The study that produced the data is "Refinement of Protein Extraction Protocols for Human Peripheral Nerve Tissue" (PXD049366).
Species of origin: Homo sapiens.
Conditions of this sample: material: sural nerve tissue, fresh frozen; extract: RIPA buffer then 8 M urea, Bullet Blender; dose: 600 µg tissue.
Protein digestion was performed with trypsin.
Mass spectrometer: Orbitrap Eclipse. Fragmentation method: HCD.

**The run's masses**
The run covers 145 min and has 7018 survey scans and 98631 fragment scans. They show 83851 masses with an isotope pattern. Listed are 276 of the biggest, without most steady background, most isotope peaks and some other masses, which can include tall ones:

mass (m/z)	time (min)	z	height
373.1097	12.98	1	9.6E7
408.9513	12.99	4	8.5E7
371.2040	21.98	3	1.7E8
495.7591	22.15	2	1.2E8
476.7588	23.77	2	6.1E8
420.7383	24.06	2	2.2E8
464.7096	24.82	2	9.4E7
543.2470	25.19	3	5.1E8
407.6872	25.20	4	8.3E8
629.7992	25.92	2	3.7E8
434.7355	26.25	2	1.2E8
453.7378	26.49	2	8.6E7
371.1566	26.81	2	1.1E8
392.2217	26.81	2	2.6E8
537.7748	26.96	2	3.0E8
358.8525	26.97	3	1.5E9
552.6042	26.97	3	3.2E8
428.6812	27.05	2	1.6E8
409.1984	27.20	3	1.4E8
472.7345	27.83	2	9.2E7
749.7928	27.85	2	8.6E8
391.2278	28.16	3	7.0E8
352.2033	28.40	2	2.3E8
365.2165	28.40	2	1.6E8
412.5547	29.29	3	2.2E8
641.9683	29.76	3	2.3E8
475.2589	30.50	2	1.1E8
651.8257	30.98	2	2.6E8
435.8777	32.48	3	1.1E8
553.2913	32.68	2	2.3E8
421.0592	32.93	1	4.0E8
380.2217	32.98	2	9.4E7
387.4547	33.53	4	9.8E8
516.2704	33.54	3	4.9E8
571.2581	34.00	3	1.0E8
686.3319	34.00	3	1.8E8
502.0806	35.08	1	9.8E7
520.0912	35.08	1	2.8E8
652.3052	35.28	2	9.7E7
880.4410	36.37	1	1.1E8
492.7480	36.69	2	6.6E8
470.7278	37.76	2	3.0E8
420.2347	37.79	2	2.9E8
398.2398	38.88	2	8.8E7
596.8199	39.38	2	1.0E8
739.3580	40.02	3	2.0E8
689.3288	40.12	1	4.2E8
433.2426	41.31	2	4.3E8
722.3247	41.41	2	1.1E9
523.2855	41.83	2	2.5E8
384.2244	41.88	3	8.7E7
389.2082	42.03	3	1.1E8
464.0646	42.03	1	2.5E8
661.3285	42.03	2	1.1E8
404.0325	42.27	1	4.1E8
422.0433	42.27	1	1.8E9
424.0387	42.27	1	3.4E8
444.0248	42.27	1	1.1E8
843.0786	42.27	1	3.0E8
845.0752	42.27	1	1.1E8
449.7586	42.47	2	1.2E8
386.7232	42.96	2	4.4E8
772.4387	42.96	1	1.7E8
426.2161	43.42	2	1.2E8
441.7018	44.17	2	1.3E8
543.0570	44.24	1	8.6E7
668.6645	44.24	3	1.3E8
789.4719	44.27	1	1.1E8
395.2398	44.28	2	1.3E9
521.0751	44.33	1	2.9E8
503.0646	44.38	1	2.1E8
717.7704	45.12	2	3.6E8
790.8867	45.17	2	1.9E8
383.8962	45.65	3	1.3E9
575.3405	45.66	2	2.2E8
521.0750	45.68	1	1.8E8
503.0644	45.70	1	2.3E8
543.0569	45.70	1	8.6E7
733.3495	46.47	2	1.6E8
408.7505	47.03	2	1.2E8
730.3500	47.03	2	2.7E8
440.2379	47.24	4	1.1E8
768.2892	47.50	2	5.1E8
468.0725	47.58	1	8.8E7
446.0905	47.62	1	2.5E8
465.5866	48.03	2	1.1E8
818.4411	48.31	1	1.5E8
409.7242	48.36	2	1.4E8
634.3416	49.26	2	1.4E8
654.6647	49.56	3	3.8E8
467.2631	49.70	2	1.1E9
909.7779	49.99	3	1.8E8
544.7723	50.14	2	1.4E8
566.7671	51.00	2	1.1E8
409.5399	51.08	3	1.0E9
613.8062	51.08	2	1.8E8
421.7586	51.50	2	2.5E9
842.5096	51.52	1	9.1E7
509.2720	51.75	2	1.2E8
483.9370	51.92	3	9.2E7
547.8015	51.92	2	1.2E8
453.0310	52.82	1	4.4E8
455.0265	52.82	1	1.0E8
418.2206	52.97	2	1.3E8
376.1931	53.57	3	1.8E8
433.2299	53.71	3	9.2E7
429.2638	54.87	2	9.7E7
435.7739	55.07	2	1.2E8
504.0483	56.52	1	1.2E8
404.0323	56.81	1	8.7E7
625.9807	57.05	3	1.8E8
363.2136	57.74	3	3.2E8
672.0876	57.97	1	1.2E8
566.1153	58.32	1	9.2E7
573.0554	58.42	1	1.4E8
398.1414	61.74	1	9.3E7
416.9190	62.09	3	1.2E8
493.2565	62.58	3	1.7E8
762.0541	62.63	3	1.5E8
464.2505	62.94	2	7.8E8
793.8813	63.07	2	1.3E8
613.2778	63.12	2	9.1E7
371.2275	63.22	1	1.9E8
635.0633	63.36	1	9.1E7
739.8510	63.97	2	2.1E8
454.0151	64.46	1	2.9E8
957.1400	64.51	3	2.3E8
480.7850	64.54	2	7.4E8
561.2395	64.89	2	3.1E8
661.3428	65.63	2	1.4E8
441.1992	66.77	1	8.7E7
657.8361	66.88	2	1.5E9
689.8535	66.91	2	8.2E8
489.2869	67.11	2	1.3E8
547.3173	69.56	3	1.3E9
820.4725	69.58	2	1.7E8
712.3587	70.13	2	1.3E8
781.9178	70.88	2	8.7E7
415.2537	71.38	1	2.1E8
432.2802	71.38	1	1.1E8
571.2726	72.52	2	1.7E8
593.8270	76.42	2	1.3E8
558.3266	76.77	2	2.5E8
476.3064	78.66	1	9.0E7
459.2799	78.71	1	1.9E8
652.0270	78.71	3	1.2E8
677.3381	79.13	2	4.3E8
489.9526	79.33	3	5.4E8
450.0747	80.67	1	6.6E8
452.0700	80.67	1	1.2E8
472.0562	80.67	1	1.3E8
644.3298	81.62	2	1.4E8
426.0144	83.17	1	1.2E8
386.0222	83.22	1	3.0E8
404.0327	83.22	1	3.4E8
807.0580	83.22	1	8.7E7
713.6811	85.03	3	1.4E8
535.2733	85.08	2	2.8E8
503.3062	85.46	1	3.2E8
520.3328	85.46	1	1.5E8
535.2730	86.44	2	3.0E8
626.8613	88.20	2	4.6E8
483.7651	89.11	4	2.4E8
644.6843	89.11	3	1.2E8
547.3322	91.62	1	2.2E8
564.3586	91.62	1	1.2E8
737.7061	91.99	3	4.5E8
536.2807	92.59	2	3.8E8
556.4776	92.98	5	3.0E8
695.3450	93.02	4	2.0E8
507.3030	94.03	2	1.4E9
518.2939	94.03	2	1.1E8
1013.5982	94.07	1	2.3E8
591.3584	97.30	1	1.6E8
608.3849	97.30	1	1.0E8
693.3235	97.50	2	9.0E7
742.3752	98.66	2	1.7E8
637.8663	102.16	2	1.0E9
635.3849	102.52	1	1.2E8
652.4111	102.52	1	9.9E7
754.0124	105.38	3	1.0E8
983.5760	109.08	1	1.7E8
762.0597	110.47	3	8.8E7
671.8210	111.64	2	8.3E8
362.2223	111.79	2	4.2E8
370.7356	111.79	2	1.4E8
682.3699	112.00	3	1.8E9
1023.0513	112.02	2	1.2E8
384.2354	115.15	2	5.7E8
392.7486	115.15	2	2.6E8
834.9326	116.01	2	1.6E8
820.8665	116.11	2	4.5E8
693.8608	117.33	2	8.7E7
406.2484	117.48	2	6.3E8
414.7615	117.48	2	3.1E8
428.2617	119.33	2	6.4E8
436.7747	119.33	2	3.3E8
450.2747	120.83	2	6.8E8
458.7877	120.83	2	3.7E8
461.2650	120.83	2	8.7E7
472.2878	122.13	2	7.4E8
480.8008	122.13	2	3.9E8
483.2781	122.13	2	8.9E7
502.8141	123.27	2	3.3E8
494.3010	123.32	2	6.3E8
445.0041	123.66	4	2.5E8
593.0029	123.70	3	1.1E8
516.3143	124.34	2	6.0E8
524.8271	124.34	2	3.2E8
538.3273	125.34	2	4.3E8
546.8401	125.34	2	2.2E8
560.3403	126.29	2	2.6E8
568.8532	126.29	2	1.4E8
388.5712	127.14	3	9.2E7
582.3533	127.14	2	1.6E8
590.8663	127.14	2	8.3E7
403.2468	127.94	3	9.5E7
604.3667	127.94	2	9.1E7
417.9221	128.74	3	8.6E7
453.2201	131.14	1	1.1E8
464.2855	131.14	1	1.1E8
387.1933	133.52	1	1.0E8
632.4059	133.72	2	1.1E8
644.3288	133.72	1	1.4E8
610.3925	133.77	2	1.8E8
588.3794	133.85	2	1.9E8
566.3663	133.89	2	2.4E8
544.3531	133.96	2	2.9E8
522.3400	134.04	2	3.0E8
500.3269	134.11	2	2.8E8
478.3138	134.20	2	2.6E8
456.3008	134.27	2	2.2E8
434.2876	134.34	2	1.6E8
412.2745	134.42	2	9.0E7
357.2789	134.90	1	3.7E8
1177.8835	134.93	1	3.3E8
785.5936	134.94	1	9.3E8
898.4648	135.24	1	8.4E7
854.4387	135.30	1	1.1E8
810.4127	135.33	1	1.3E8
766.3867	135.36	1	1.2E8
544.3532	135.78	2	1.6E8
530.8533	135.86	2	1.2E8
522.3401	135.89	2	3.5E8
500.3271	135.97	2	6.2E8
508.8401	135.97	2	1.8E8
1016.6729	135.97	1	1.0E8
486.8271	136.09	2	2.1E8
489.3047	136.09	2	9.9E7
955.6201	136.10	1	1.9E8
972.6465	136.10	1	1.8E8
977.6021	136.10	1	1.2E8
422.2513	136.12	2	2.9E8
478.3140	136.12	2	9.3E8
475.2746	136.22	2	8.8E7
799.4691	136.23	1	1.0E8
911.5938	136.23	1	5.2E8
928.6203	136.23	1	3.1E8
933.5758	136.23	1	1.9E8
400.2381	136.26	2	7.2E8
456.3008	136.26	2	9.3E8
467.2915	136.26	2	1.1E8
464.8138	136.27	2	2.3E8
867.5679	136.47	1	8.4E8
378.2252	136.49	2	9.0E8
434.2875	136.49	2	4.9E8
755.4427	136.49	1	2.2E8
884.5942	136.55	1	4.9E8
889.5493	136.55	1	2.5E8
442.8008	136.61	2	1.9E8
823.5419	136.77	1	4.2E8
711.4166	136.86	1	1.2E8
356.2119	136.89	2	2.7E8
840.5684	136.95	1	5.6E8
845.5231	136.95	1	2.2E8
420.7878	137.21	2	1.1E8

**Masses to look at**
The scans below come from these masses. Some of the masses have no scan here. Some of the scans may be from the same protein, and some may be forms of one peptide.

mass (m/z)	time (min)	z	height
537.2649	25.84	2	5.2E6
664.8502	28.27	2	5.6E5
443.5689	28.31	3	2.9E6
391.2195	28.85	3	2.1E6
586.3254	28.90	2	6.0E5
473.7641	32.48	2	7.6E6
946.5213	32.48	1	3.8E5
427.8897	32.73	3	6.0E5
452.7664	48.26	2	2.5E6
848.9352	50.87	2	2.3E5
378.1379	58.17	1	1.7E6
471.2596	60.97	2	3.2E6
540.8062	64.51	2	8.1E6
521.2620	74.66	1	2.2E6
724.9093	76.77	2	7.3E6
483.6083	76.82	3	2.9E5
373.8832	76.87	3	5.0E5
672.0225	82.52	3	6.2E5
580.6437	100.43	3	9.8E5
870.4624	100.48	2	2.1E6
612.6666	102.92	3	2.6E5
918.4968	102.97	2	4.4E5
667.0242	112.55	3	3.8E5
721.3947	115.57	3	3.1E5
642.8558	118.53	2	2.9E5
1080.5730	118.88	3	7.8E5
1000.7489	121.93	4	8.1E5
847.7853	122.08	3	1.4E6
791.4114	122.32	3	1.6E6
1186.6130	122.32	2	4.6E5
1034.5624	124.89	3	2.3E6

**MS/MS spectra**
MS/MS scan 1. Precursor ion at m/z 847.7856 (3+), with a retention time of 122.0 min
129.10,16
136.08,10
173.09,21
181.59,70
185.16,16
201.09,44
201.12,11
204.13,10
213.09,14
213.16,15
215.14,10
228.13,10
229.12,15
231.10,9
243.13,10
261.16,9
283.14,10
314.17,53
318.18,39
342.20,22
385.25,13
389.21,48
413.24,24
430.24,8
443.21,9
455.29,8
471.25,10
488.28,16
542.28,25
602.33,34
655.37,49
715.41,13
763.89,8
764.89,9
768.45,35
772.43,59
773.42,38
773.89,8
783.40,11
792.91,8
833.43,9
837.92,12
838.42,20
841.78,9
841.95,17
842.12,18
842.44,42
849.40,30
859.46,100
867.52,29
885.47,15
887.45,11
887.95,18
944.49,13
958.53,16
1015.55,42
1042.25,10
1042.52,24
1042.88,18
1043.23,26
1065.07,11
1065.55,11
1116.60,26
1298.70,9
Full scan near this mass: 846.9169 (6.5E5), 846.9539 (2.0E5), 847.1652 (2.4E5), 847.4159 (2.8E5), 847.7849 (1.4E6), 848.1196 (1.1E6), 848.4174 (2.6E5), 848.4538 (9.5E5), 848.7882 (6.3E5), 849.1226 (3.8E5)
Proposed sequence: AELVEIIVETEAQTGVSGINVAGGGK (99%)
What each peak is:
m/z 129.10: y_1-H2O
m/z 173.09: a_2
m/z 185.16: internal-LV-CO
m/z 201.09: b_2
m/z 201.12: internal-VE-CO
m/z 204.13: y_2
m/z 213.09: internal-ET-H2O
m/z 213.16: internal-LV
m/z 215.14: internal-EL-CO
m/z 228.13: internal-IN
m/z 229.12: internal-VE
m/z 231.10: internal-ET
m/z 243.13: internal-EL
m/z 261.16: y_3
m/z 314.17: b_3
m/z 318.18: y_4
m/z 342.20: internal-ELV
m/z 385.25: a_4
m/z 389.21: y_5
m/z 413.24: b_4
m/z 455.29: internal-LVEI
m/z 471.25: y_6-NH3
m/z 488.28: y_6
m/z 542.28: b_5
m/z 602.33: y_7
m/z 655.37: b_6
m/z 715.41: y_8
m/z 764.89: y_17-NH3++
m/z 768.45: b_7
m/z 772.43: y_9
m/z 837.92: y_18++
m/z 838.42: y_18++ isotope
m/z 841.78: precursor-H2O+++
m/z 842.12: precursor-NH3+++
m/z 842.44: y_10-NH3
m/z 859.46: y_10
m/z 867.52: b_8
m/z 887.45: y_19++
m/z 887.95: y_19++ isotope
m/z 958.53: y_11
m/z 1015.55: y_12
m/z 1116.60: y_13

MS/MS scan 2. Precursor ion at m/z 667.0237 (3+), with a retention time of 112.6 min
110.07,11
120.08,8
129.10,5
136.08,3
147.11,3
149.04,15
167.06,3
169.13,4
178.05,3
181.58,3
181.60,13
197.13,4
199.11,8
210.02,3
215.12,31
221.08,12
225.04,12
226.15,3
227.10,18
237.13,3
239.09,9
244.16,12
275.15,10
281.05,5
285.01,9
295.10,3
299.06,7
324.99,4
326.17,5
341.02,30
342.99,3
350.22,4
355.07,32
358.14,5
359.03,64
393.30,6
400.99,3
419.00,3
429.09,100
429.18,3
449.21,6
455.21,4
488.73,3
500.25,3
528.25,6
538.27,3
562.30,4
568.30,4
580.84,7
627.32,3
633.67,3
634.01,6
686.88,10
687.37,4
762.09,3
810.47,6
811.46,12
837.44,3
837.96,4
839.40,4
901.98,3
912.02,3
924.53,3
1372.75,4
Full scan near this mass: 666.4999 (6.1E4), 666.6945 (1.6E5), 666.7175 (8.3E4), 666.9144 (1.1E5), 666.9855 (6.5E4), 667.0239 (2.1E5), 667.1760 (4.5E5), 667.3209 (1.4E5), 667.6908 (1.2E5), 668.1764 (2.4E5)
Proposed sequence: VPEMAVPDVHLPEVQ(deam)LPK (90%)
What each peak is:
m/z 110.07: imm. H
m/z 129.10: y_1-H2O
m/z 147.11: y_1
m/z 169.13: a_2
m/z 197.13: b_2
m/z 226.15: y_2-H2O
m/z 244.16: y_2
m/z 326.17: b_3
m/z 500.25: a_5
m/z 528.25: b_5
m/z 538.27: b_10++
m/z 580.84: y_10++
m/z 627.32: b_6
m/z 634.01: y_17+++
m/z 686.88: y_12++
m/z 811.46: y_7
m/z 837.44: y_15++
m/z 839.40: b_8
m/z 901.98: y_16++
m/z 924.53: y_8
m/z 1372.75: y_12

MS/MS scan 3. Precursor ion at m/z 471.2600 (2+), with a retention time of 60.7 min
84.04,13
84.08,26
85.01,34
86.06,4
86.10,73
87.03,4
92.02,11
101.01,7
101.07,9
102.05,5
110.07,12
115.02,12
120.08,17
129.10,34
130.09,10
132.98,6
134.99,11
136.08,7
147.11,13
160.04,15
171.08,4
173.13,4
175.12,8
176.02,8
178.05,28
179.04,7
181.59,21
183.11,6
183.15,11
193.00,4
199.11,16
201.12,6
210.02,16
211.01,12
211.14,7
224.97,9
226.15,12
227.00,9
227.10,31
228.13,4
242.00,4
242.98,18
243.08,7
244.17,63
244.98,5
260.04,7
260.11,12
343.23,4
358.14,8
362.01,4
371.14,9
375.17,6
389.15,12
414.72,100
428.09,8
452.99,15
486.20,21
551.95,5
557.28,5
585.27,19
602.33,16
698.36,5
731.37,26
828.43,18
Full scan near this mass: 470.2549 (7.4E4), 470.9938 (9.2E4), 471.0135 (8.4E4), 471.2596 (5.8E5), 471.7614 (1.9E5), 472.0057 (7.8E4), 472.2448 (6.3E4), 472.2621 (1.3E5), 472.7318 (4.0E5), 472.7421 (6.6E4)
Proposed sequence: LPEMQVPK (99%)
What each peak is:
m/z 84.04: imm. E-H2O
m/z 84.08: imm. K-NH3
m/z 86.10: imm. L/I
m/z 101.07: imm. Q
m/z 102.05: imm. E
m/z 129.10: y_1-H2O
m/z 130.09: y_1-NH3
m/z 147.11: y_1
m/z 183.15: a_2
m/z 211.14: b_2
m/z 226.15: y_2-H2O
m/z 244.17: y_2
m/z 343.23: y_3
m/z 358.14: internal-PEM
m/z 371.14: internal-EMQ-H2O
m/z 389.15: internal-EMQ
m/z 414.72: y_7++
m/z 486.20: internal-PEMQ
m/z 585.27: internal-PEMQV
m/z 602.33: y_5
m/z 698.36: b_6
m/z 731.37: y_6
m/z 828.43: y_7

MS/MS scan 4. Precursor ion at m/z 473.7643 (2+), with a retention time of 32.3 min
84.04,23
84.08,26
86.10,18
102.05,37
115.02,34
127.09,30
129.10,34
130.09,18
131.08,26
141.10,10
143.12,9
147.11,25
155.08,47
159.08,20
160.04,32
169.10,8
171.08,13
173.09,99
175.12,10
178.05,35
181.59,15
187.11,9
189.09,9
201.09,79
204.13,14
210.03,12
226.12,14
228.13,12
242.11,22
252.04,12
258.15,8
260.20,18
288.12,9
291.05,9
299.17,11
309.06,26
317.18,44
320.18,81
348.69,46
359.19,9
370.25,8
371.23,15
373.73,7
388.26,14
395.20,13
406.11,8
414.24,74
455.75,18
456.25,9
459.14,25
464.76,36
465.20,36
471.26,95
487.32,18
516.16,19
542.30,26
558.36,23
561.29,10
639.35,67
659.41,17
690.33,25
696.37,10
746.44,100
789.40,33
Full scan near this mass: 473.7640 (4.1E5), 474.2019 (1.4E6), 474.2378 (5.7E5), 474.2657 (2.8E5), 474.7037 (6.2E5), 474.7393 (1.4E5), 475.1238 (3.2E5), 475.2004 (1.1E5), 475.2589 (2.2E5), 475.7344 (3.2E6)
Proposed sequence: AESTAVQLK (99%)
What each peak is:
m/z 84.04: imm. E-H2O
m/z 84.08: imm. K-NH3
m/z 86.10: imm. L/I
m/z 102.05: imm. E
m/z 129.10: y_1-H2O
m/z 130.09: y_1-NH3
m/z 147.11: y_1
m/z 173.09: a_2
m/z 201.09: b_2
m/z 260.20: y_2
m/z 288.12: b_3
m/z 299.17: internal-AVQ
m/z 359.19: internal-STAV
m/z 370.25: y_3-H2O
m/z 371.23: y_3-NH3
m/z 373.73: y_7++
m/z 388.26: y_3
m/z 464.76: precursor-H2O++
m/z 487.32: y_4
m/z 558.36: y_5
m/z 659.41: y_6
m/z 746.44: y_7
Probable co-eluting peptide: SAVEDEGLK, charge 2, m/z 474.24; its peaks: b_2 159.08, b_3 258.15, y_5 561.29, y_6 690.33, y_7 789.40

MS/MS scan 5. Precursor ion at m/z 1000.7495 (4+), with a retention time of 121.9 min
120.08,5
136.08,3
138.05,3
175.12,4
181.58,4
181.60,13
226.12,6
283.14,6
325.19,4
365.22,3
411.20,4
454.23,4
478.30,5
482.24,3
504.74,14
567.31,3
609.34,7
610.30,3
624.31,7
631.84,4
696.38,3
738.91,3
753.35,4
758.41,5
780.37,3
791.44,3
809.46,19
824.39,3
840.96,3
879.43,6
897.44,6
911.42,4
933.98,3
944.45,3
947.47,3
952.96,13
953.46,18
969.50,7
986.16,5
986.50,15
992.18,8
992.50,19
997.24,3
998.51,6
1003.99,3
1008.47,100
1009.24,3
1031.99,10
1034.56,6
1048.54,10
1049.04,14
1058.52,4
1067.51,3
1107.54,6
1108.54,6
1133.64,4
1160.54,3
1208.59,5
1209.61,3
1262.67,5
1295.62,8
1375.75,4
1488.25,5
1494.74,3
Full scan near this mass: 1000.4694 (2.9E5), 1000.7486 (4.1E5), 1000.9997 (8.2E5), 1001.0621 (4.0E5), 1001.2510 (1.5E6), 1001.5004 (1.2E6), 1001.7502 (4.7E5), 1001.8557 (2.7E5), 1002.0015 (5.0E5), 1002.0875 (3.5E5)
Proposed sequence: MPPLGISLPQVELTGFGEAGTPGQQAQSTVPSAEGTAGYR (99%)
What each peak is:
m/z 120.08: imm. F
m/z 136.08: imm. Y
m/z 175.12: y_1
m/z 226.12: internal-PQ
m/z 283.14: internal-PGQ
m/z 325.19: internal-PQV
m/z 365.22: internal-PPLG
m/z 411.20: internal-PGQQ
m/z 454.23: internal-PQVE
m/z 478.30: internal-PPLGI
m/z 482.24: internal-PGQQA
m/z 504.74: y_10++
m/z 609.34: b_6
m/z 624.31: y_6
m/z 696.38: b_7
m/z 753.35: y_7
m/z 791.44: b_8-H2O
m/z 809.46: b_8
m/z 824.39: y_8
m/z 911.42: y_9
m/z 944.45: y_19-NH3++
m/z 952.96: y_19++
m/z 953.46: y_19++ isotope
m/z 1008.47: y_10
m/z 1031.99: y_21++
m/z 1034.56: b_10
m/z 1067.51: y_22++
m/z 1107.54: y_11
m/z 1108.54: y_11 isotope
m/z 1133.64: b_11
m/z 1160.54: y_24++
m/z 1208.59: y_12
m/z 1295.62: y_13
m/z 1375.75: b_13

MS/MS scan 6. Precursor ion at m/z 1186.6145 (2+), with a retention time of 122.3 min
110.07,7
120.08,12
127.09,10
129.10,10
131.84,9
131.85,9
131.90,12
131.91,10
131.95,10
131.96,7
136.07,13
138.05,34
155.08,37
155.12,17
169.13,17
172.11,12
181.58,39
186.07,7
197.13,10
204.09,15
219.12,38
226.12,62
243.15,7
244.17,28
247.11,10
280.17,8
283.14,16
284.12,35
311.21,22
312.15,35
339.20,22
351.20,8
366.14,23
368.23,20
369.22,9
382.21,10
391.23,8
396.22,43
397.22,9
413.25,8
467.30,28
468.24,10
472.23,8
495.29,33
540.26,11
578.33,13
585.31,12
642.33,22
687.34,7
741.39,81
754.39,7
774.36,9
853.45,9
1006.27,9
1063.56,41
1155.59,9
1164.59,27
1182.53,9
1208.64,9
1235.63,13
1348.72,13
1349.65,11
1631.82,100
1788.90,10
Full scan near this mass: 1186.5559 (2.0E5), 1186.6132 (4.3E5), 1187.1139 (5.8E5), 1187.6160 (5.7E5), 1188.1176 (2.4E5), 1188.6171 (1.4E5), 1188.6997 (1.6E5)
Proposed sequence: M(ox)VPGALGVPADLAPVDVEFSFPK (99%)
What each peak is:
m/z 120.08: imm. F
m/z 129.10: y_1-H2O
m/z 219.12: a_2
m/z 226.12: internal-PGA
m/z 244.17: y_2
m/z 247.11: b_2
m/z 284.12: internal-PAD
m/z 312.15: internal-PVD
m/z 339.20: internal-PGAL
m/z 391.23: y_3
m/z 396.22: internal-PGALG
m/z 468.24: internal-PADLA
m/z 472.23: b_5
m/z 495.29: internal-PGALGV
m/z 540.26: internal-PVDVE
m/z 578.33: b_7-CH4SO
m/z 585.31: b_6
m/z 642.33: b_7
m/z 687.34: internal-PVDVEF
m/z 741.39: b_8
m/z 754.39: y_6
m/z 853.45: y_7
m/z 1063.56: y_21++
m/z 1164.59: y_10
m/z 1208.64: b_13
m/z 1235.63: y_11
m/z 1348.72: y_12
m/z 1631.82: y_15

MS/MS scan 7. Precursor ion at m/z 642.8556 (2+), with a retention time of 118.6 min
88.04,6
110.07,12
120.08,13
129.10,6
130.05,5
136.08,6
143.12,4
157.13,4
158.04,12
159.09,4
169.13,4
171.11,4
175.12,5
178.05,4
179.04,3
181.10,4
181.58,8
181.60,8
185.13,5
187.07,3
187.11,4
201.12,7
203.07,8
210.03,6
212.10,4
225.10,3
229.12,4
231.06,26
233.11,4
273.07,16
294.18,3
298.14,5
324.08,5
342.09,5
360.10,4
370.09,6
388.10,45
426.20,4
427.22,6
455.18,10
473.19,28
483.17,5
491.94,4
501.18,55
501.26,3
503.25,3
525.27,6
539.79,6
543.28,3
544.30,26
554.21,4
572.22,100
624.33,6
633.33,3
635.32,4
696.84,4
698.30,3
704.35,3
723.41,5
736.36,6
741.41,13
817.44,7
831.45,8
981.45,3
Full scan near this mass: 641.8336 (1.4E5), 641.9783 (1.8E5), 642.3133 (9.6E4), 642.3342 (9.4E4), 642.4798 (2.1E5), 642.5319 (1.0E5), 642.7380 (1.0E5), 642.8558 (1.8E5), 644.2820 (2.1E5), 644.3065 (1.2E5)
Proposed sequence: EGAVSVVVPTLDV (75%) or something unlisted (25%)
What each peak is:
m/z 88.04: imm. D
m/z 187.07: b_2
m/z 233.11: y_2
m/z 426.20: b_5-H2O
m/z 525.27: b_6-H2O
m/z 543.28: b_6
m/z 544.30: y_5
m/z 624.33: b_7-H2O
m/z 723.41: b_8-H2O
m/z 741.41: b_8

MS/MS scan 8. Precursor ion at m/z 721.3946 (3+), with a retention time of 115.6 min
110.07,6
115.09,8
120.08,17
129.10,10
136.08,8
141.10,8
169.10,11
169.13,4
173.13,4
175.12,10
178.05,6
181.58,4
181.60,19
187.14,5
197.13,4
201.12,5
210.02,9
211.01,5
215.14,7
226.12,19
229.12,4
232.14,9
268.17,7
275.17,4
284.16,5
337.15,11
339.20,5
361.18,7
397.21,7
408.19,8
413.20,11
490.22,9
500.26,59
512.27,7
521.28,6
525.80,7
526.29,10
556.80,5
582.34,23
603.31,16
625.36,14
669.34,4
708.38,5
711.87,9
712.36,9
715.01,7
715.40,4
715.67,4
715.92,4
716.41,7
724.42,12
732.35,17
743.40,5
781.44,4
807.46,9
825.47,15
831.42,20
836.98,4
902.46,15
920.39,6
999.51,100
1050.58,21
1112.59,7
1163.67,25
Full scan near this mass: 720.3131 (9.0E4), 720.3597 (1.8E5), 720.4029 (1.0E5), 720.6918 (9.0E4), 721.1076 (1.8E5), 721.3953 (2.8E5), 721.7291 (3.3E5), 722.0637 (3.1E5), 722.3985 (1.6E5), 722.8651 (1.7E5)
Proposed sequence: VPSVEIVTPQLPAVEIEEGR (98%)
What each peak is:
m/z 141.10: internal-PA-CO
m/z 169.10: internal-PA
m/z 169.13: a_2
m/z 173.13: internal-VT-CO
m/z 175.12: y_1
m/z 197.13: b_2
m/z 201.12: internal-VT
m/z 226.12: internal-PQ
m/z 229.12: internal-VE
m/z 232.14: y_2
m/z 268.17: internal-PAV
m/z 284.16: b_3
m/z 339.20: internal-PQL
m/z 361.18: y_3
m/z 397.21: internal-PAVE
m/z 413.20: internal-PSVE
m/z 490.22: y_4
m/z 500.26: y_9++
m/z 512.27: b_5
m/z 556.80: y_10++
m/z 603.31: y_5
m/z 625.36: b_6
m/z 715.40: precursor-H2O+++
m/z 724.42: b_7
m/z 732.35: y_6
m/z 807.46: b_8-H2O
m/z 825.47: b_8
m/z 831.42: y_7
m/z 902.46: y_8
m/z 999.51: y_9
m/z 1050.58: b_10
m/z 1112.59: y_10
m/z 1163.67: b_11

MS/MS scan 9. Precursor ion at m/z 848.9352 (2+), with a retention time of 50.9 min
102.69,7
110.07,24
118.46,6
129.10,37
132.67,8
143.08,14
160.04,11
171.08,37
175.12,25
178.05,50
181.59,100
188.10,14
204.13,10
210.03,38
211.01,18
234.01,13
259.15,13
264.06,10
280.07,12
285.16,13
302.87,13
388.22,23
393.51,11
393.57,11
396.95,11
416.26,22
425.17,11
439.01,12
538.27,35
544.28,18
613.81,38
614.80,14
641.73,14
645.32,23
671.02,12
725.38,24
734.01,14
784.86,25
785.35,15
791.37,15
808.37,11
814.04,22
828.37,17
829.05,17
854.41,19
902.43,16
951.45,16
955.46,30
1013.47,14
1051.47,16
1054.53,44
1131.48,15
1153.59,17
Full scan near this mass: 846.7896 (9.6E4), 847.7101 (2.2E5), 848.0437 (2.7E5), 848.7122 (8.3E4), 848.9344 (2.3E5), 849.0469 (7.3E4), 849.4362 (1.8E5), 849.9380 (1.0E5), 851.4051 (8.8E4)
Proposed sequence: VSTAGQVVTEGHDAGLR (90%)
What each peak is:
m/z 110.07: imm. H
m/z 175.12: y_1
m/z 416.26: y_4
m/z 544.28: b_6
m/z 725.38: y_7
m/z 854.41: y_8
m/z 955.46: y_9
m/z 1054.53: y_10
m/z 1153.59: y_11

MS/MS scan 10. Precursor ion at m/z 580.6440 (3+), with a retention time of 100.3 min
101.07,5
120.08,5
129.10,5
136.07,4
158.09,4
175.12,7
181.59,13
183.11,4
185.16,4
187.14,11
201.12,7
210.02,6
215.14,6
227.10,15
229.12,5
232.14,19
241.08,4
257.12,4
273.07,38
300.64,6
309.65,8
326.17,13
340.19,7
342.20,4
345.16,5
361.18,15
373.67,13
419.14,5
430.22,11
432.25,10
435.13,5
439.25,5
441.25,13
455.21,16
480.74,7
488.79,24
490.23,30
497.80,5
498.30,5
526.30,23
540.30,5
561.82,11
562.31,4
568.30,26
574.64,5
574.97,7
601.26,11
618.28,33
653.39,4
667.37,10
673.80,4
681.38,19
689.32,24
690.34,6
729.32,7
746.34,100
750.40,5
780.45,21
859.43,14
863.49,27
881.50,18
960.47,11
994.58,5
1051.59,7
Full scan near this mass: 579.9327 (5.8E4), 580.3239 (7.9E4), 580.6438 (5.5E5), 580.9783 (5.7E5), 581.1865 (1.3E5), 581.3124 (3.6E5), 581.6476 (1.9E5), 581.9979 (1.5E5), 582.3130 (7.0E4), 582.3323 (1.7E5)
Proposed sequence: IPEVELVTLGAQEEGR (98%)
What each peak is:
m/z 101.07: imm. Q
m/z 158.09: y_1-NH3
m/z 175.12: y_1
m/z 183.11: internal-VT-H2O
m/z 187.14: internal-TL-CO
m/z 201.12: internal-VT
m/z 215.14: internal-TL
m/z 227.10: internal-PE
m/z 229.12: internal-EV
m/z 232.14: y_2
m/z 257.12: internal-GAQ
m/z 300.64: y_5-H2O++
m/z 309.65: y_5++
m/z 326.17: internal-PEV
m/z 340.19: b_3
m/z 342.20: internal-VEL
m/z 345.16: y_6++
m/z 361.18: y_3
m/z 373.67: y_7++
m/z 430.22: y_8++
m/z 439.25: b_4
m/z 455.21: internal-PEVE
m/z 480.74: y_9++
m/z 490.23: y_4
m/z 540.30: a_5
m/z 568.30: b_5
m/z 574.64: precursor-H2O+++
m/z 574.97: precursor-NH3+++
m/z 601.26: y_5-NH3
m/z 618.28: y_5
m/z 653.39: a_6
m/z 667.37: internal-PEVELV
m/z 681.38: b_6
m/z 689.32: y_6
m/z 729.32: y_7-NH3
m/z 746.34: y_7
m/z 780.45: b_7
m/z 859.43: y_8
m/z 863.49: b_8-H2O
m/z 881.50: b_8
m/z 960.47: y_9
m/z 994.58: b_9
m/z 1051.59: b_10

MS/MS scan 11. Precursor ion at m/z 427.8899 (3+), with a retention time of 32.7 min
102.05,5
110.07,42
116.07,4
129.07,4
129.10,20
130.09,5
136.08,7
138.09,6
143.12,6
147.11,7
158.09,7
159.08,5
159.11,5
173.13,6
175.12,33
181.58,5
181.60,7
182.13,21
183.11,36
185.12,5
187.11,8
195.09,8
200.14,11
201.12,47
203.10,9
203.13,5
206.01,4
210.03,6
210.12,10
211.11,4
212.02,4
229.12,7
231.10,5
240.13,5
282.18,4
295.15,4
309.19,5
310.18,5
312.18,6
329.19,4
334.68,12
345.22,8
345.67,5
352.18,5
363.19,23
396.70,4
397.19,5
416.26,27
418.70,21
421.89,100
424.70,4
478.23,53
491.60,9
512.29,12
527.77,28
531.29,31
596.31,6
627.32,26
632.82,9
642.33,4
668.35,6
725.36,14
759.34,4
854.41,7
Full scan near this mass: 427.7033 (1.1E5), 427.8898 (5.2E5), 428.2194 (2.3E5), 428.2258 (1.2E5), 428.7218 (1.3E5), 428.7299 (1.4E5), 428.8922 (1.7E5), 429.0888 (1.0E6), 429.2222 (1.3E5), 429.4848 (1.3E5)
Relative to scan 9, the neutral mass is about 415.21 Da lighter. Shared peaks include scan 9's y_1, y_4, y_7 and y_8.
Proposed sequence: QVVTEGHDAGLR (99%)
What each peak is:
m/z 102.05: imm. E
m/z 110.07: imm. H
m/z 129.07: internal-AG
m/z 158.09: y_1-NH3
m/z 173.13: internal-VT-CO
m/z 175.12: y_1
m/z 183.11: internal-VT-H2O
m/z 195.09: internal-GH
m/z 200.14: a_2
m/z 201.12: internal-VT
m/z 203.10: internal-TE-CO
m/z 210.12: b_2-H2O
m/z 211.11: b_2-NH3
m/z 231.10: internal-TE
m/z 309.19: b_3-H2O
m/z 310.18: b_3-NH3
m/z 334.68: y_6++
m/z 345.22: y_3
m/z 352.18: y_10+++
m/z 363.19: y_7++
m/z 416.26: y_4
m/z 418.70: y_8-H2O++
m/z 421.89: precursor-H2O+++
m/z 424.70: b_8-H2O++
m/z 478.23: y_9++
m/z 527.77: y_10++
m/z 531.29: y_5
m/z 596.31: b_6-H2O
m/z 668.35: y_6
m/z 725.36: y_7
m/z 854.41: y_8

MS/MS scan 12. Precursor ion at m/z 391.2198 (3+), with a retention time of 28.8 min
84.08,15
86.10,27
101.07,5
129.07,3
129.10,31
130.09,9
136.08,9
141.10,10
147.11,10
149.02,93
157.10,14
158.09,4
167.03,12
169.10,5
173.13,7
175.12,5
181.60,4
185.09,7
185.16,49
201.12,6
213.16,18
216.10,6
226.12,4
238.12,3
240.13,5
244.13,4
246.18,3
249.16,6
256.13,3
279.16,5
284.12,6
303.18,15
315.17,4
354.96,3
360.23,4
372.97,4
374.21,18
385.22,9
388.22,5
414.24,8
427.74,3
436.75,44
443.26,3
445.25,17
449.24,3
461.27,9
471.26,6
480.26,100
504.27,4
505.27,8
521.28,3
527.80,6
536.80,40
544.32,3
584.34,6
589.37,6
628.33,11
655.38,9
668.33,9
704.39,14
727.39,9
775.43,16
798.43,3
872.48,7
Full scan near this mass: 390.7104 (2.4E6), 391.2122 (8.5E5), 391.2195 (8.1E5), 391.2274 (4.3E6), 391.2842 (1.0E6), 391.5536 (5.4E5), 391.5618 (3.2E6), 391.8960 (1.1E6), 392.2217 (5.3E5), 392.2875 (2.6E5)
Proposed sequence: AKVEAEVAAGAR (90%)
What each peak is:
m/z 84.08: imm. K-NH3
m/z 141.10: b_3-H2O++
m/z 158.09: y_1-NH3
m/z 175.12: y_1
m/z 303.18: y_3
m/z 374.21: y_4
m/z 445.25: y_5
m/z 544.32: y_6
m/z 628.33: b_6
m/z 727.39: b_7
m/z 798.43: b_8
Probable co-eluting peptide: VLSPADKTNVK, charge 3, m/z 391.23; its peaks: y_1 147.11, b_2 213.16, y_2 246.18, y_3 360.23, y_4 461.27, y_5 589.37, y_6 704.39, y_7 775.43, y_8 872.48

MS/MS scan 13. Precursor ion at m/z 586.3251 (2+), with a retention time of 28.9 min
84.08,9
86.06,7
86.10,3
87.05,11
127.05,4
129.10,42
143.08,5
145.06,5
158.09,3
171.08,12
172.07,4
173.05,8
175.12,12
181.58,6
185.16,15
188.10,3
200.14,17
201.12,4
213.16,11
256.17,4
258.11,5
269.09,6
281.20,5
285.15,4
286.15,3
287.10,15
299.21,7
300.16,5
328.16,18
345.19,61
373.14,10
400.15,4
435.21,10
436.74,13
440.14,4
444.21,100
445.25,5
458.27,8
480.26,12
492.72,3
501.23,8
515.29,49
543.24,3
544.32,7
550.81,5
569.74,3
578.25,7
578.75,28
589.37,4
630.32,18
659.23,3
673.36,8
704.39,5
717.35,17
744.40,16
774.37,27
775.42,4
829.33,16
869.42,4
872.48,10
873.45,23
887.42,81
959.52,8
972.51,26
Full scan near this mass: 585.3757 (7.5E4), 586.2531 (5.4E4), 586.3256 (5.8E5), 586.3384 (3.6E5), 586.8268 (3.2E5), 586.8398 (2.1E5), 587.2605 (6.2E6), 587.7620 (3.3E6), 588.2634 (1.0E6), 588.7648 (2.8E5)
Same neutral mass as scan 12, in a different charge state and at about the same time. The peaks in common include scan 12's y_1, y_5 and y_6.
Proposed sequence: AKVEAEVAAGAR (99%)
What each peak is:
m/z 84.08: imm. K-NH3
m/z 158.09: y_1-NH3
m/z 175.12: y_1
m/z 200.14: b_2
m/z 281.20: b_3-H2O
m/z 286.15: y_3-NH3
m/z 299.21: b_3
m/z 445.25: y_5
m/z 544.32: y_6
m/z 550.81: y_11++
m/z 673.36: y_7
m/z 744.40: y_8
m/z 873.45: y_9
m/z 972.51: y_10
Probable co-eluting peptide: VLSPADKTNVK, charge 2, m/z 586.34; its peaks: b_2 213.16, y_5 589.37, y_6 704.39, y_8 872.48, y_9 959.52

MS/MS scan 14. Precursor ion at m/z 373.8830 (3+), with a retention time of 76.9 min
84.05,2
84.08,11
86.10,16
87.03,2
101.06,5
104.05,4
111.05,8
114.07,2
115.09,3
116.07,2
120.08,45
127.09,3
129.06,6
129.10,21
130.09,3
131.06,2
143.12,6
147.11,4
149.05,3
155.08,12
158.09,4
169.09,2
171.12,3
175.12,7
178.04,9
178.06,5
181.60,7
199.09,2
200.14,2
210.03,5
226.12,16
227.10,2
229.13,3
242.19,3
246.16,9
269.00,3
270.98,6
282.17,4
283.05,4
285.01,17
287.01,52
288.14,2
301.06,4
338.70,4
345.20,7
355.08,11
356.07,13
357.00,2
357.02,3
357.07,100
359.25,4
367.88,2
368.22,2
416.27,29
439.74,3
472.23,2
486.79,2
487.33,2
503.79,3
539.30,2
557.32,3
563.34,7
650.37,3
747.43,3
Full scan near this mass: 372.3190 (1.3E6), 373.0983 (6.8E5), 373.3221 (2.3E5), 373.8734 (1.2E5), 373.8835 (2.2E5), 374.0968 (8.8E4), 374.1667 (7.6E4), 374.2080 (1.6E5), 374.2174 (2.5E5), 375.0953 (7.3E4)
Proposed sequence: LKMPSFGLAR (99%)
What each peak is:
m/z 84.08: imm. K-NH3
m/z 86.10: imm. L/I
m/z 104.05: imm. M
m/z 120.08: imm. F
m/z 158.09: y_1-NH3
m/z 175.12: y_1
m/z 229.13: y_2-NH3
m/z 242.19: b_2
m/z 246.16: y_2
m/z 282.17: y_5++
m/z 359.25: y_3
m/z 368.22: precursor-NH3+++
m/z 416.27: y_4
m/z 439.74: y_8++
m/z 503.79: y_9++
m/z 539.30: b_5-H2O
m/z 557.32: b_5
m/z 563.34: y_5
m/z 650.37: y_6
m/z 747.43: y_7

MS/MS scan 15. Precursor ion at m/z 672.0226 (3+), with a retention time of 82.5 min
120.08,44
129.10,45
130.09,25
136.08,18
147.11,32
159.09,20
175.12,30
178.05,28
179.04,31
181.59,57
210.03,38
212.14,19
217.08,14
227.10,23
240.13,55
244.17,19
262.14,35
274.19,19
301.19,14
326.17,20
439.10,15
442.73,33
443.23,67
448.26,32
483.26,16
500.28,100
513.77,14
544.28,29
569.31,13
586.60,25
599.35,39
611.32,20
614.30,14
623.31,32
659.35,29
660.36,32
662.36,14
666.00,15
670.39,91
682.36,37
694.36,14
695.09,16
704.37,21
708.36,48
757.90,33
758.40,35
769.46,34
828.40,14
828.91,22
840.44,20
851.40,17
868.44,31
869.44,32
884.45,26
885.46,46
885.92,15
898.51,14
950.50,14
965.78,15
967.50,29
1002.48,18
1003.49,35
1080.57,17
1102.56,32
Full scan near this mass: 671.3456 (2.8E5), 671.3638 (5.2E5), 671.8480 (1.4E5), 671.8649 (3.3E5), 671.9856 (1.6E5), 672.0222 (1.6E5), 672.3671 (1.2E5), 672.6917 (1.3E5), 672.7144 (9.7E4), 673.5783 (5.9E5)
Proposed sequence: VSEM(ox)KLPEVSEVAVPEVR (90%)
What each peak is:
m/z 175.12: y_1
m/z 274.19: y_2
m/z 326.17: internal-PEV
m/z 483.26: y_4-NH3
m/z 500.28: y_4
m/z 599.35: y_5
m/z 614.30: b_11-H2O++
m/z 623.31: b_11++
m/z 670.39: y_6
m/z 704.37: b_6
m/z 708.36: b_13++
m/z 757.90: b_14++
m/z 758.40: b_14++ isotope
m/z 769.46: y_7

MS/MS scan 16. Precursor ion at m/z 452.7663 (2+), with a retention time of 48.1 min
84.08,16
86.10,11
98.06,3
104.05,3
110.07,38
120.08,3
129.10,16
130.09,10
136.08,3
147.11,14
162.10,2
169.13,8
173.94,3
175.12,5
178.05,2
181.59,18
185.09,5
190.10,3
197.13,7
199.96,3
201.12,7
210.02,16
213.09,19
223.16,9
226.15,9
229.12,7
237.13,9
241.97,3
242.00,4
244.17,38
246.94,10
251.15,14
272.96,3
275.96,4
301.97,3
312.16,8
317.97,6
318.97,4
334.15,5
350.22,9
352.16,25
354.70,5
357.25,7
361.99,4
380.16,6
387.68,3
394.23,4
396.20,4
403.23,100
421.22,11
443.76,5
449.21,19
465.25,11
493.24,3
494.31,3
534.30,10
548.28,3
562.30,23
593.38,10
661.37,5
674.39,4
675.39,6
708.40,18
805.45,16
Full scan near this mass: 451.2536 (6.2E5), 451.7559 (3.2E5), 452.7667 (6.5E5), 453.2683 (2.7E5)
Proposed sequence: VPDVHLPK (99%)
What each peak is:
m/z 84.08: imm. K-NH3
m/z 86.10: imm. L/I
m/z 110.07: imm. H
m/z 129.10: y_1-H2O
m/z 130.09: y_1-NH3
m/z 147.11: y_1
m/z 169.13: a_2
m/z 185.09: internal-PD-CO
m/z 197.13: b_2
m/z 213.09: internal-PD
m/z 223.16: internal-HL-CO
m/z 226.15: y_2-H2O
m/z 237.13: internal-VH
m/z 244.17: y_2
m/z 251.15: internal-HL
m/z 312.16: b_3
m/z 350.22: internal-VHL
m/z 352.16: internal-DVH
m/z 354.70: y_6++
m/z 357.25: y_3
m/z 394.23: y_7-H2O++
m/z 403.23: y_7++
m/z 443.76: precursor-H2O++
m/z 449.21: internal-PDVH
m/z 465.25: internal-DVHL
m/z 494.31: y_4
m/z 548.28: b_5
m/z 562.30: internal-PDVHL
m/z 593.38: y_5
m/z 661.37: b_6
m/z 708.40: y_6
m/z 805.45: y_7

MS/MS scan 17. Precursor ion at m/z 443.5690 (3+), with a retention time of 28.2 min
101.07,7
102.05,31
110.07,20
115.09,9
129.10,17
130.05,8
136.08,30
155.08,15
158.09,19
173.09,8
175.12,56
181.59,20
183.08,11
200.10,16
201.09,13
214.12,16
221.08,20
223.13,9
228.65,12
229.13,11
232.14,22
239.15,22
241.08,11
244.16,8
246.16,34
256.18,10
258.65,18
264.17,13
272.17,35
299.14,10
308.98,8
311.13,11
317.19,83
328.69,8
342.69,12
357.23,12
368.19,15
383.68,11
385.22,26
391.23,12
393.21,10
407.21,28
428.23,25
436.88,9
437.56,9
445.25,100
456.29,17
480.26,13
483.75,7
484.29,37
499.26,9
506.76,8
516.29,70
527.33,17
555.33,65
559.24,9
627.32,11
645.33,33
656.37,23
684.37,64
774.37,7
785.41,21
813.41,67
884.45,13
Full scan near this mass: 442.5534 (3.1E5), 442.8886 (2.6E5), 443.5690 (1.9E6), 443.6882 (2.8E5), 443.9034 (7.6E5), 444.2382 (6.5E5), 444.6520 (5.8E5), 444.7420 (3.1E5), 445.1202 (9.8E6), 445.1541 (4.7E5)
Proposed sequence: VREVAEEAQAAR (99%)
What each peak is:
m/z 101.07: imm. Q
m/z 102.05: imm. E
m/z 158.09: y_1-NH3
m/z 173.09: internal-AE-CO
m/z 175.12: y_1
m/z 183.08: internal-AE-H2O
m/z 200.10: internal-AQ
m/z 201.09: internal-AE
m/z 223.13: y_4++
m/z 229.13: y_2-NH3
m/z 239.15: b_2-NH3
m/z 246.16: y_2
m/z 256.18: b_2
m/z 258.65: y_5++
m/z 317.19: y_3
m/z 342.69: b_6++
m/z 357.23: a_3
m/z 368.19: b_3-NH3
m/z 385.22: b_3
m/z 407.21: b_7++
m/z 428.23: y_4-NH3
m/z 445.25: y_4
m/z 456.29: a_4
m/z 484.29: b_4
m/z 499.26: y_5-NH3
m/z 506.76: b_9++
m/z 516.29: y_5
m/z 527.33: a_5
m/z 555.33: b_5
m/z 627.32: y_6-H2O
m/z 645.33: y_6
m/z 656.37: a_6
m/z 684.37: b_6
m/z 774.37: y_7
m/z 785.41: a_7
m/z 813.41: b_7
m/z 884.45: b_8

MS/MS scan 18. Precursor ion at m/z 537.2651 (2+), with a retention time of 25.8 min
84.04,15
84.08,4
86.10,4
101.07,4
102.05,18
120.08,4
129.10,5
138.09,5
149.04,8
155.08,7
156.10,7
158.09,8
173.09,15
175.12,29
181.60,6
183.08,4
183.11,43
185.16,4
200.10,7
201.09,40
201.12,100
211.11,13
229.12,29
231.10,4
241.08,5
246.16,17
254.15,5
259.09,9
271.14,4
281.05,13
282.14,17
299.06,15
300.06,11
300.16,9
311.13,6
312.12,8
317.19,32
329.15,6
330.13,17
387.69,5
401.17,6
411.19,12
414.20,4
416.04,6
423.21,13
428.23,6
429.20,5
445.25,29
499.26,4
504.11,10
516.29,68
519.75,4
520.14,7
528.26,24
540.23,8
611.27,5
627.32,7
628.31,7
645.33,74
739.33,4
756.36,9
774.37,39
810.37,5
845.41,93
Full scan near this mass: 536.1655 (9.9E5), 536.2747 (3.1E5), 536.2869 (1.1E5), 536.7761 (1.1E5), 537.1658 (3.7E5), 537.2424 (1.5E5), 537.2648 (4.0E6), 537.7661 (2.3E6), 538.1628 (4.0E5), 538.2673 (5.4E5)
Compared with scan 17, the neutral mass is about 255.17 Da lighter. The peaks in common include scan 17's y_1, y_2, y_3, y_4, y_5, y_6 and y_7. Shifted by that mass: scan 17's b_4 to 229.12 (b_2 here), b_6 to 429.20 (b_4 here).
Proposed sequence: EVAEEAQAAR (99%)
What each peak is:
m/z 84.04: imm. E-H2O
m/z 101.07: imm. Q
m/z 102.05: a_1
m/z 158.09: y_1-NH3
m/z 173.09: internal-AE-CO
m/z 175.12: y_1
m/z 183.08: internal-AE-H2O
m/z 200.10: internal-AQ
m/z 201.09: internal-AE
m/z 201.12: a_2
m/z 211.11: b_2-H2O
m/z 229.12: b_2
m/z 231.10: internal-EE-CO
m/z 241.08: internal-EE-H2O
m/z 246.16: y_2
m/z 259.09: internal-EE
m/z 271.14: internal-AQA
m/z 282.14: b_3-H2O
m/z 311.13: internal-EAQ-H2O
m/z 312.12: internal-AEE-H2O
m/z 317.19: y_3
m/z 329.15: internal-EAQ
m/z 330.13: internal-AEE
m/z 387.69: y_7++
m/z 401.17: internal-AEEA
m/z 411.19: b_4-H2O
m/z 414.20: y_8-H2O++
m/z 423.21: y_8++
m/z 428.23: y_4-NH3
m/z 429.20: b_4
m/z 445.25: y_4
m/z 499.26: y_5-NH3
m/z 516.29: y_5
m/z 528.26: precursor-H2O++
m/z 540.23: b_5-H2O
m/z 611.27: b_6-H2O
m/z 627.32: y_6-H2O
m/z 628.31: y_6-NH3
m/z 645.33: y_6
m/z 739.33: b_7-H2O
m/z 756.36: y_7-H2O
m/z 774.37: y_7
m/z 810.37: b_8-H2O
m/z 845.41: y_8

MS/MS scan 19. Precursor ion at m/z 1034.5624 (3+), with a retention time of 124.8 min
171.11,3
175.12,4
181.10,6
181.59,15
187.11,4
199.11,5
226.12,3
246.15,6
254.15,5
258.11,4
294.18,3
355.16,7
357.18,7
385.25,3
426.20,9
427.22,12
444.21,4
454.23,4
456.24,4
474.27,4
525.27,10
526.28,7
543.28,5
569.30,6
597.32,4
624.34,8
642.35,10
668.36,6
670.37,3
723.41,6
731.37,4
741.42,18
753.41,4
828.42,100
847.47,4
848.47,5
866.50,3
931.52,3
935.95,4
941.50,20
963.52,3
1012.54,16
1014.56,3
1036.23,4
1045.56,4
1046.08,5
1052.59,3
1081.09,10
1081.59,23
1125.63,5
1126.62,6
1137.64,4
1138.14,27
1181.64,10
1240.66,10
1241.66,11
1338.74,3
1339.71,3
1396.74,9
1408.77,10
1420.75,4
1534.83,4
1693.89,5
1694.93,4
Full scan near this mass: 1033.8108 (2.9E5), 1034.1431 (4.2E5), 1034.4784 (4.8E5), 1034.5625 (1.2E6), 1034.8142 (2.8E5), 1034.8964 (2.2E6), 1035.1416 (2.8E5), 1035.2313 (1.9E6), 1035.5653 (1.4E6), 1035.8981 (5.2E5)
Proposed sequence: EGAVSVVVPTLDVAAPTVGVDLALPGAEVEAR (99%)
What each peak is:
m/z 171.11: internal-AV
m/z 175.12: y_1
m/z 181.10: internal-PT-H2O
m/z 187.11: internal-VS
m/z 199.11: internal-PT
m/z 226.12: internal-PGA
m/z 246.15: y_2
m/z 258.11: b_3
m/z 355.16: internal-PGAE
m/z 357.18: b_4
m/z 385.25: internal-VSVV
m/z 426.20: b_5-H2O
m/z 427.22: internal-PTLD
m/z 444.21: b_5
m/z 454.23: internal-PGAEV
m/z 474.27: y_4
m/z 525.27: b_6-H2O
m/z 526.28: internal-PTLDV
m/z 543.28: b_6
m/z 569.30: internal-PTVGVD
m/z 597.32: internal-PTLDVA
m/z 624.34: b_7-H2O
m/z 642.35: b_7
m/z 670.37: y_13++
m/z 723.41: b_8-H2O
m/z 731.37: y_7
m/z 741.42: b_8
m/z 828.42: y_8
m/z 847.47: y_17++
m/z 941.50: y_9
m/z 1012.54: y_10
m/z 1052.59: b_11
m/z 1125.63: y_11
m/z 1240.66: y_12
m/z 1241.66: y_12 isotope
m/z 1339.71: y_13
m/z 1396.74: y_14
m/z 1408.77: b_15
m/z 1693.89: y_17

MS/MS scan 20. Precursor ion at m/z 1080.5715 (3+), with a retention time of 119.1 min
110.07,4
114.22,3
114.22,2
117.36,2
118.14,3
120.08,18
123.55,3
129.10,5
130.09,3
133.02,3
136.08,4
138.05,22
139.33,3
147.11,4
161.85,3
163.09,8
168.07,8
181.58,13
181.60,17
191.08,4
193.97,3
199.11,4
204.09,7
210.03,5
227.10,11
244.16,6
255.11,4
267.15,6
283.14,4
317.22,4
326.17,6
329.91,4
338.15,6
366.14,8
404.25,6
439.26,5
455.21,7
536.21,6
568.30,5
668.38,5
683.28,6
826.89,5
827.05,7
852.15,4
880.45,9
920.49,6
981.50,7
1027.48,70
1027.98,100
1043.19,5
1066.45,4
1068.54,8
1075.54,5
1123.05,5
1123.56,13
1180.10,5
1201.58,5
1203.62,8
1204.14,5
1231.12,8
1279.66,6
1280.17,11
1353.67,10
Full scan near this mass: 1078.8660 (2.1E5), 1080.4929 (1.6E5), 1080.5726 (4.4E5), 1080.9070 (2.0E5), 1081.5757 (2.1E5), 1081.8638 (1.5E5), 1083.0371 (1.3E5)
Proposed sequence: IPEVELVTLGAQEEGRAEGAVAVSGMQLSGLK with an M+1 precursor (75%) or IPEVELVTLGAQ(deam)EEGRAEGAVAVSGMQLSGLK (15%)
Either deamidation, or the instrument picked a heavier isotope.
What each peak is for the leading candidate:
m/z 129.10: y_1-H2O
m/z 130.09: y_1-NH3
m/z 147.11: y_1
m/z 317.22: y_3
m/z 404.25: y_4
m/z 439.26: b_4
m/z 568.30: b_5
m/z 920.49: y_9
m/z 981.50: b_19-NH3++
m/z 1123.05: y_23++
m/z 1123.56: y_23++ isotope
m/z 1203.62: b_24++
m/z 1279.66: y_26++

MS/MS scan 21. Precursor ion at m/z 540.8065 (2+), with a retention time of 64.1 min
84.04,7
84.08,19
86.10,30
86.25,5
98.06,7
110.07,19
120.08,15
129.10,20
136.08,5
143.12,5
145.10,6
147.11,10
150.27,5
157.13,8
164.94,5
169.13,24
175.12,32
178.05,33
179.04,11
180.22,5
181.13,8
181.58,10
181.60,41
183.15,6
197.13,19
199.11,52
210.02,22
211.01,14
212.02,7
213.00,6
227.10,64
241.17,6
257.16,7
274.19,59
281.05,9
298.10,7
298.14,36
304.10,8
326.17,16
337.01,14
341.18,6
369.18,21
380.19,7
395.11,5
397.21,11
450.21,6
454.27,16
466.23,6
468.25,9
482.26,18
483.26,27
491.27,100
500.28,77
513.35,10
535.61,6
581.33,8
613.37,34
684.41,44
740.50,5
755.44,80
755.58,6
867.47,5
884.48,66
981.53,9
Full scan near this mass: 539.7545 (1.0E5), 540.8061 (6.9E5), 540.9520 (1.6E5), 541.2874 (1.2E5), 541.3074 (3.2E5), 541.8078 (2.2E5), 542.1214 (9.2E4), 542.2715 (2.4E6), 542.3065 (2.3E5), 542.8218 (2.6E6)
Proposed sequence: VPEAALPEVR (99%)
What each peak is:
m/z 84.04: imm. E-H2O
m/z 86.10: imm. L/I
m/z 169.13: a_2
m/z 175.12: y_1
m/z 197.13: b_2
m/z 199.11: internal-PE-CO
m/z 227.10: internal-PE
m/z 257.16: y_2-NH3
m/z 274.19: y_2
m/z 298.14: internal-PEA
m/z 326.17: b_3
m/z 369.18: internal-PEAA
m/z 397.21: b_4
m/z 468.25: b_5
m/z 482.26: internal-PEAAL
m/z 483.26: y_4-NH3
m/z 491.27: y_9++
m/z 500.28: y_4
m/z 581.33: b_6
m/z 613.37: y_5
m/z 684.41: y_6
m/z 755.44: y_7
m/z 867.47: y_8-NH3
m/z 884.48: y_8
m/z 981.53: y_9

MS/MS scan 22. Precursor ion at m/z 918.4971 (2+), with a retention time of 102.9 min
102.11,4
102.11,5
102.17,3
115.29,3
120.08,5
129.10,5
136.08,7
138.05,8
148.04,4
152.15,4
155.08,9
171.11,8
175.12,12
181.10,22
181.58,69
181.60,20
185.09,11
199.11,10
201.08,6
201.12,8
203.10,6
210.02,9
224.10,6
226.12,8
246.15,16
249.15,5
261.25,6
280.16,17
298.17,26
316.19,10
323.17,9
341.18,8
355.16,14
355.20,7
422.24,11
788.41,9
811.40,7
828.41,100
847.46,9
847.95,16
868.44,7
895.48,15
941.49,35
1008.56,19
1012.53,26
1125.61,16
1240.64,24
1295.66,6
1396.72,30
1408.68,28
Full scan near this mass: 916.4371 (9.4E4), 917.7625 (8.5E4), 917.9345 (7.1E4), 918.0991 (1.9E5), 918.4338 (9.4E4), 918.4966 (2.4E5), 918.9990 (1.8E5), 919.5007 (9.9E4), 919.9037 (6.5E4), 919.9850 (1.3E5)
Relative to scan 19, the neutral mass is about 1265.69 Da lighter. Shared peaks include that scan's y_2, y_8, y_9, y_10, y_11, y_12, y_14 and y_17++.
Proposed sequence: AAPTVGVDLALPGAEVEAR (99%)
What each peak is:
m/z 155.08: internal-PG
m/z 171.11: internal-PT-CO
m/z 175.12: y_1
m/z 181.10: internal-PT-H2O
m/z 199.11: internal-PT
m/z 201.08: internal-AE
m/z 201.12: internal-TV
m/z 246.15: y_2
m/z 280.16: internal-PTV-H2O
m/z 298.17: internal-PTV
m/z 323.17: b_4-H2O
m/z 341.18: b_4
m/z 355.16: internal-PGAE
m/z 422.24: b_5-H2O
m/z 811.40: y_8-NH3
m/z 828.41: y_8
m/z 847.46: y_17++
m/z 895.48: b_10
m/z 941.49: y_9
m/z 1008.56: b_11
m/z 1012.53: y_10
m/z 1125.61: y_11
m/z 1240.64: y_12
m/z 1396.72: y_14

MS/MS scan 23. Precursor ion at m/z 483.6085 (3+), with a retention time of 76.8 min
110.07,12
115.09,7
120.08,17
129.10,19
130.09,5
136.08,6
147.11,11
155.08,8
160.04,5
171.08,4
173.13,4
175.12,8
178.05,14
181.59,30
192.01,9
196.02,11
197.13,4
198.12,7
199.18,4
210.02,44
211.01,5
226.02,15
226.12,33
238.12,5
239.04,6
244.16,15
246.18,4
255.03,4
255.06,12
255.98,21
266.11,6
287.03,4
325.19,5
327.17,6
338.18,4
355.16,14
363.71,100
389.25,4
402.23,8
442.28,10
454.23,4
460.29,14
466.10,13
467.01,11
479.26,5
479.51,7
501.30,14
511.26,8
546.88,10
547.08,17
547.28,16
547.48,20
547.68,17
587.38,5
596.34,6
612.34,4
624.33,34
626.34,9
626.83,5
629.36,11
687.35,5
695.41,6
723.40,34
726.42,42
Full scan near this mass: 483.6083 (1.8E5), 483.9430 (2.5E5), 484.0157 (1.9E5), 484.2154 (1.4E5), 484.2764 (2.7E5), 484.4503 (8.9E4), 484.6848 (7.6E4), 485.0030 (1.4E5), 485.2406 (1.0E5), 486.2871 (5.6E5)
Proposed sequence: LPGAEVGVPQVSAPK (99%)
What each peak is:
m/z 129.10: y_1-H2O
m/z 130.09: y_1-NH3
m/z 147.11: y_1
m/z 226.12: internal-PGA
m/z 244.16: y_2
m/z 325.19: internal-VPQ
m/z 355.16: internal-PGAE
m/z 363.71: y_7++
m/z 402.23: y_4
m/z 454.23: internal-PGAEV
m/z 501.30: y_5
m/z 596.34: a_7
m/z 612.34: y_6-NH3
m/z 624.33: b_7
m/z 629.36: y_6
m/z 695.41: a_8
m/z 723.40: b_8
m/z 726.42: y_7

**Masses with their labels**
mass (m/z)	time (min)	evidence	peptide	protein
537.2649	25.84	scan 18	EVAEEAQAAR	PRX
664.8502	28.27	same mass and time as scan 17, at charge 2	VREVAEEAQAAR	PRX
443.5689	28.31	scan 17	VREVAEEAQAAR	PRX
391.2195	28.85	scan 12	AKVEAEVAAGAR	PRX
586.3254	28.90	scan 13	AKVEAEVAAGAR	PRX
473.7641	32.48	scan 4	AESTAVQLK	PRX
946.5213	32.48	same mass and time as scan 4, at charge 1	AESTAVQLK	PRX
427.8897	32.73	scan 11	QVVTEGHDAGLR	PRX
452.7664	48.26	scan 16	VPDVHLPK	PRX
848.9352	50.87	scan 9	VSTAGQVVTEGHDAGLR	PRX
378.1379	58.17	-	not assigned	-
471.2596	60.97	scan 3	LPEMQVPK	PRX
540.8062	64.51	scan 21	VPEAALPEVR	PRX
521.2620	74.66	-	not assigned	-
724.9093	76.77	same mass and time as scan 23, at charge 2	LPGAEVGVPQVSAPK	PRX
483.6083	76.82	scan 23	LPGAEVGVPQVSAPK	PRX
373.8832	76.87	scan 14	LKMPSFGLAR	PRX
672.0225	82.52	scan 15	VSEM(ox)KLPEVSEVAVPEVR	PRX
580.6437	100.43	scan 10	IPEVELVTLGAQEEGR	PRX
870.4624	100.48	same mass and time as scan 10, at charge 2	IPEVELVTLGAQEEGR	PRX
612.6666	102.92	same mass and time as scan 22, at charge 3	AAPTVGVDLALPGAEVEAR	PRX
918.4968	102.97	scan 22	AAPTVGVDLALPGAEVEAR	PRX
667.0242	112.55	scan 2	VPEMAVPDVHLPEVQ(deam)LPK	PRX
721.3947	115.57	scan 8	VPSVEIVTPQLPAVEIEEGR	PRX
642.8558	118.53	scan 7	EGAVSVVVPTLDV (uncertain)	PRX, if the peptide is right
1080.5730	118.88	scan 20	IPEVELVTLGAQEEGRAEGAVAVSGMQLSGLK with an M+1 precursor (uncertain)	PRX
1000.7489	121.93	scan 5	MPPLGISLPQVELTGFGEAGTPGQQAQSTVPSAEGTAGYR	PRX
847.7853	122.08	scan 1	AELVEIIVETEAQTGVSGINVAGGGK	PRX
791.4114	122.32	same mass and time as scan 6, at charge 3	M(ox)VPGALGVPADLAPVDVEFSFPK	PRX
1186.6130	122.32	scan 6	M(ox)VPGALGVPADLAPVDVEFSFPK	PRX
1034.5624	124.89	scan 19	EGAVSVVVPTLDVAAPTVGVDLALPGAEVEAR	PRX

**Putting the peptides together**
- Scans 1, 2, 3, 4, 5, 6, 8, 9, 10, 11, 12, 13, 14, 15, 16, 17, 18, 19, 20, 21, 22 and 23: 21 peptides of Periaxin (PRX, Q9BXM0). These scans cover residues 14-39, 140-162, 195-206, 217-228, 241-255, 316-347, 455-464, 551-568, 608-625, 755-770, 898-917, 1061-1070 and 1087-1184 of its 1461 residues. Scan 7 may belong here too.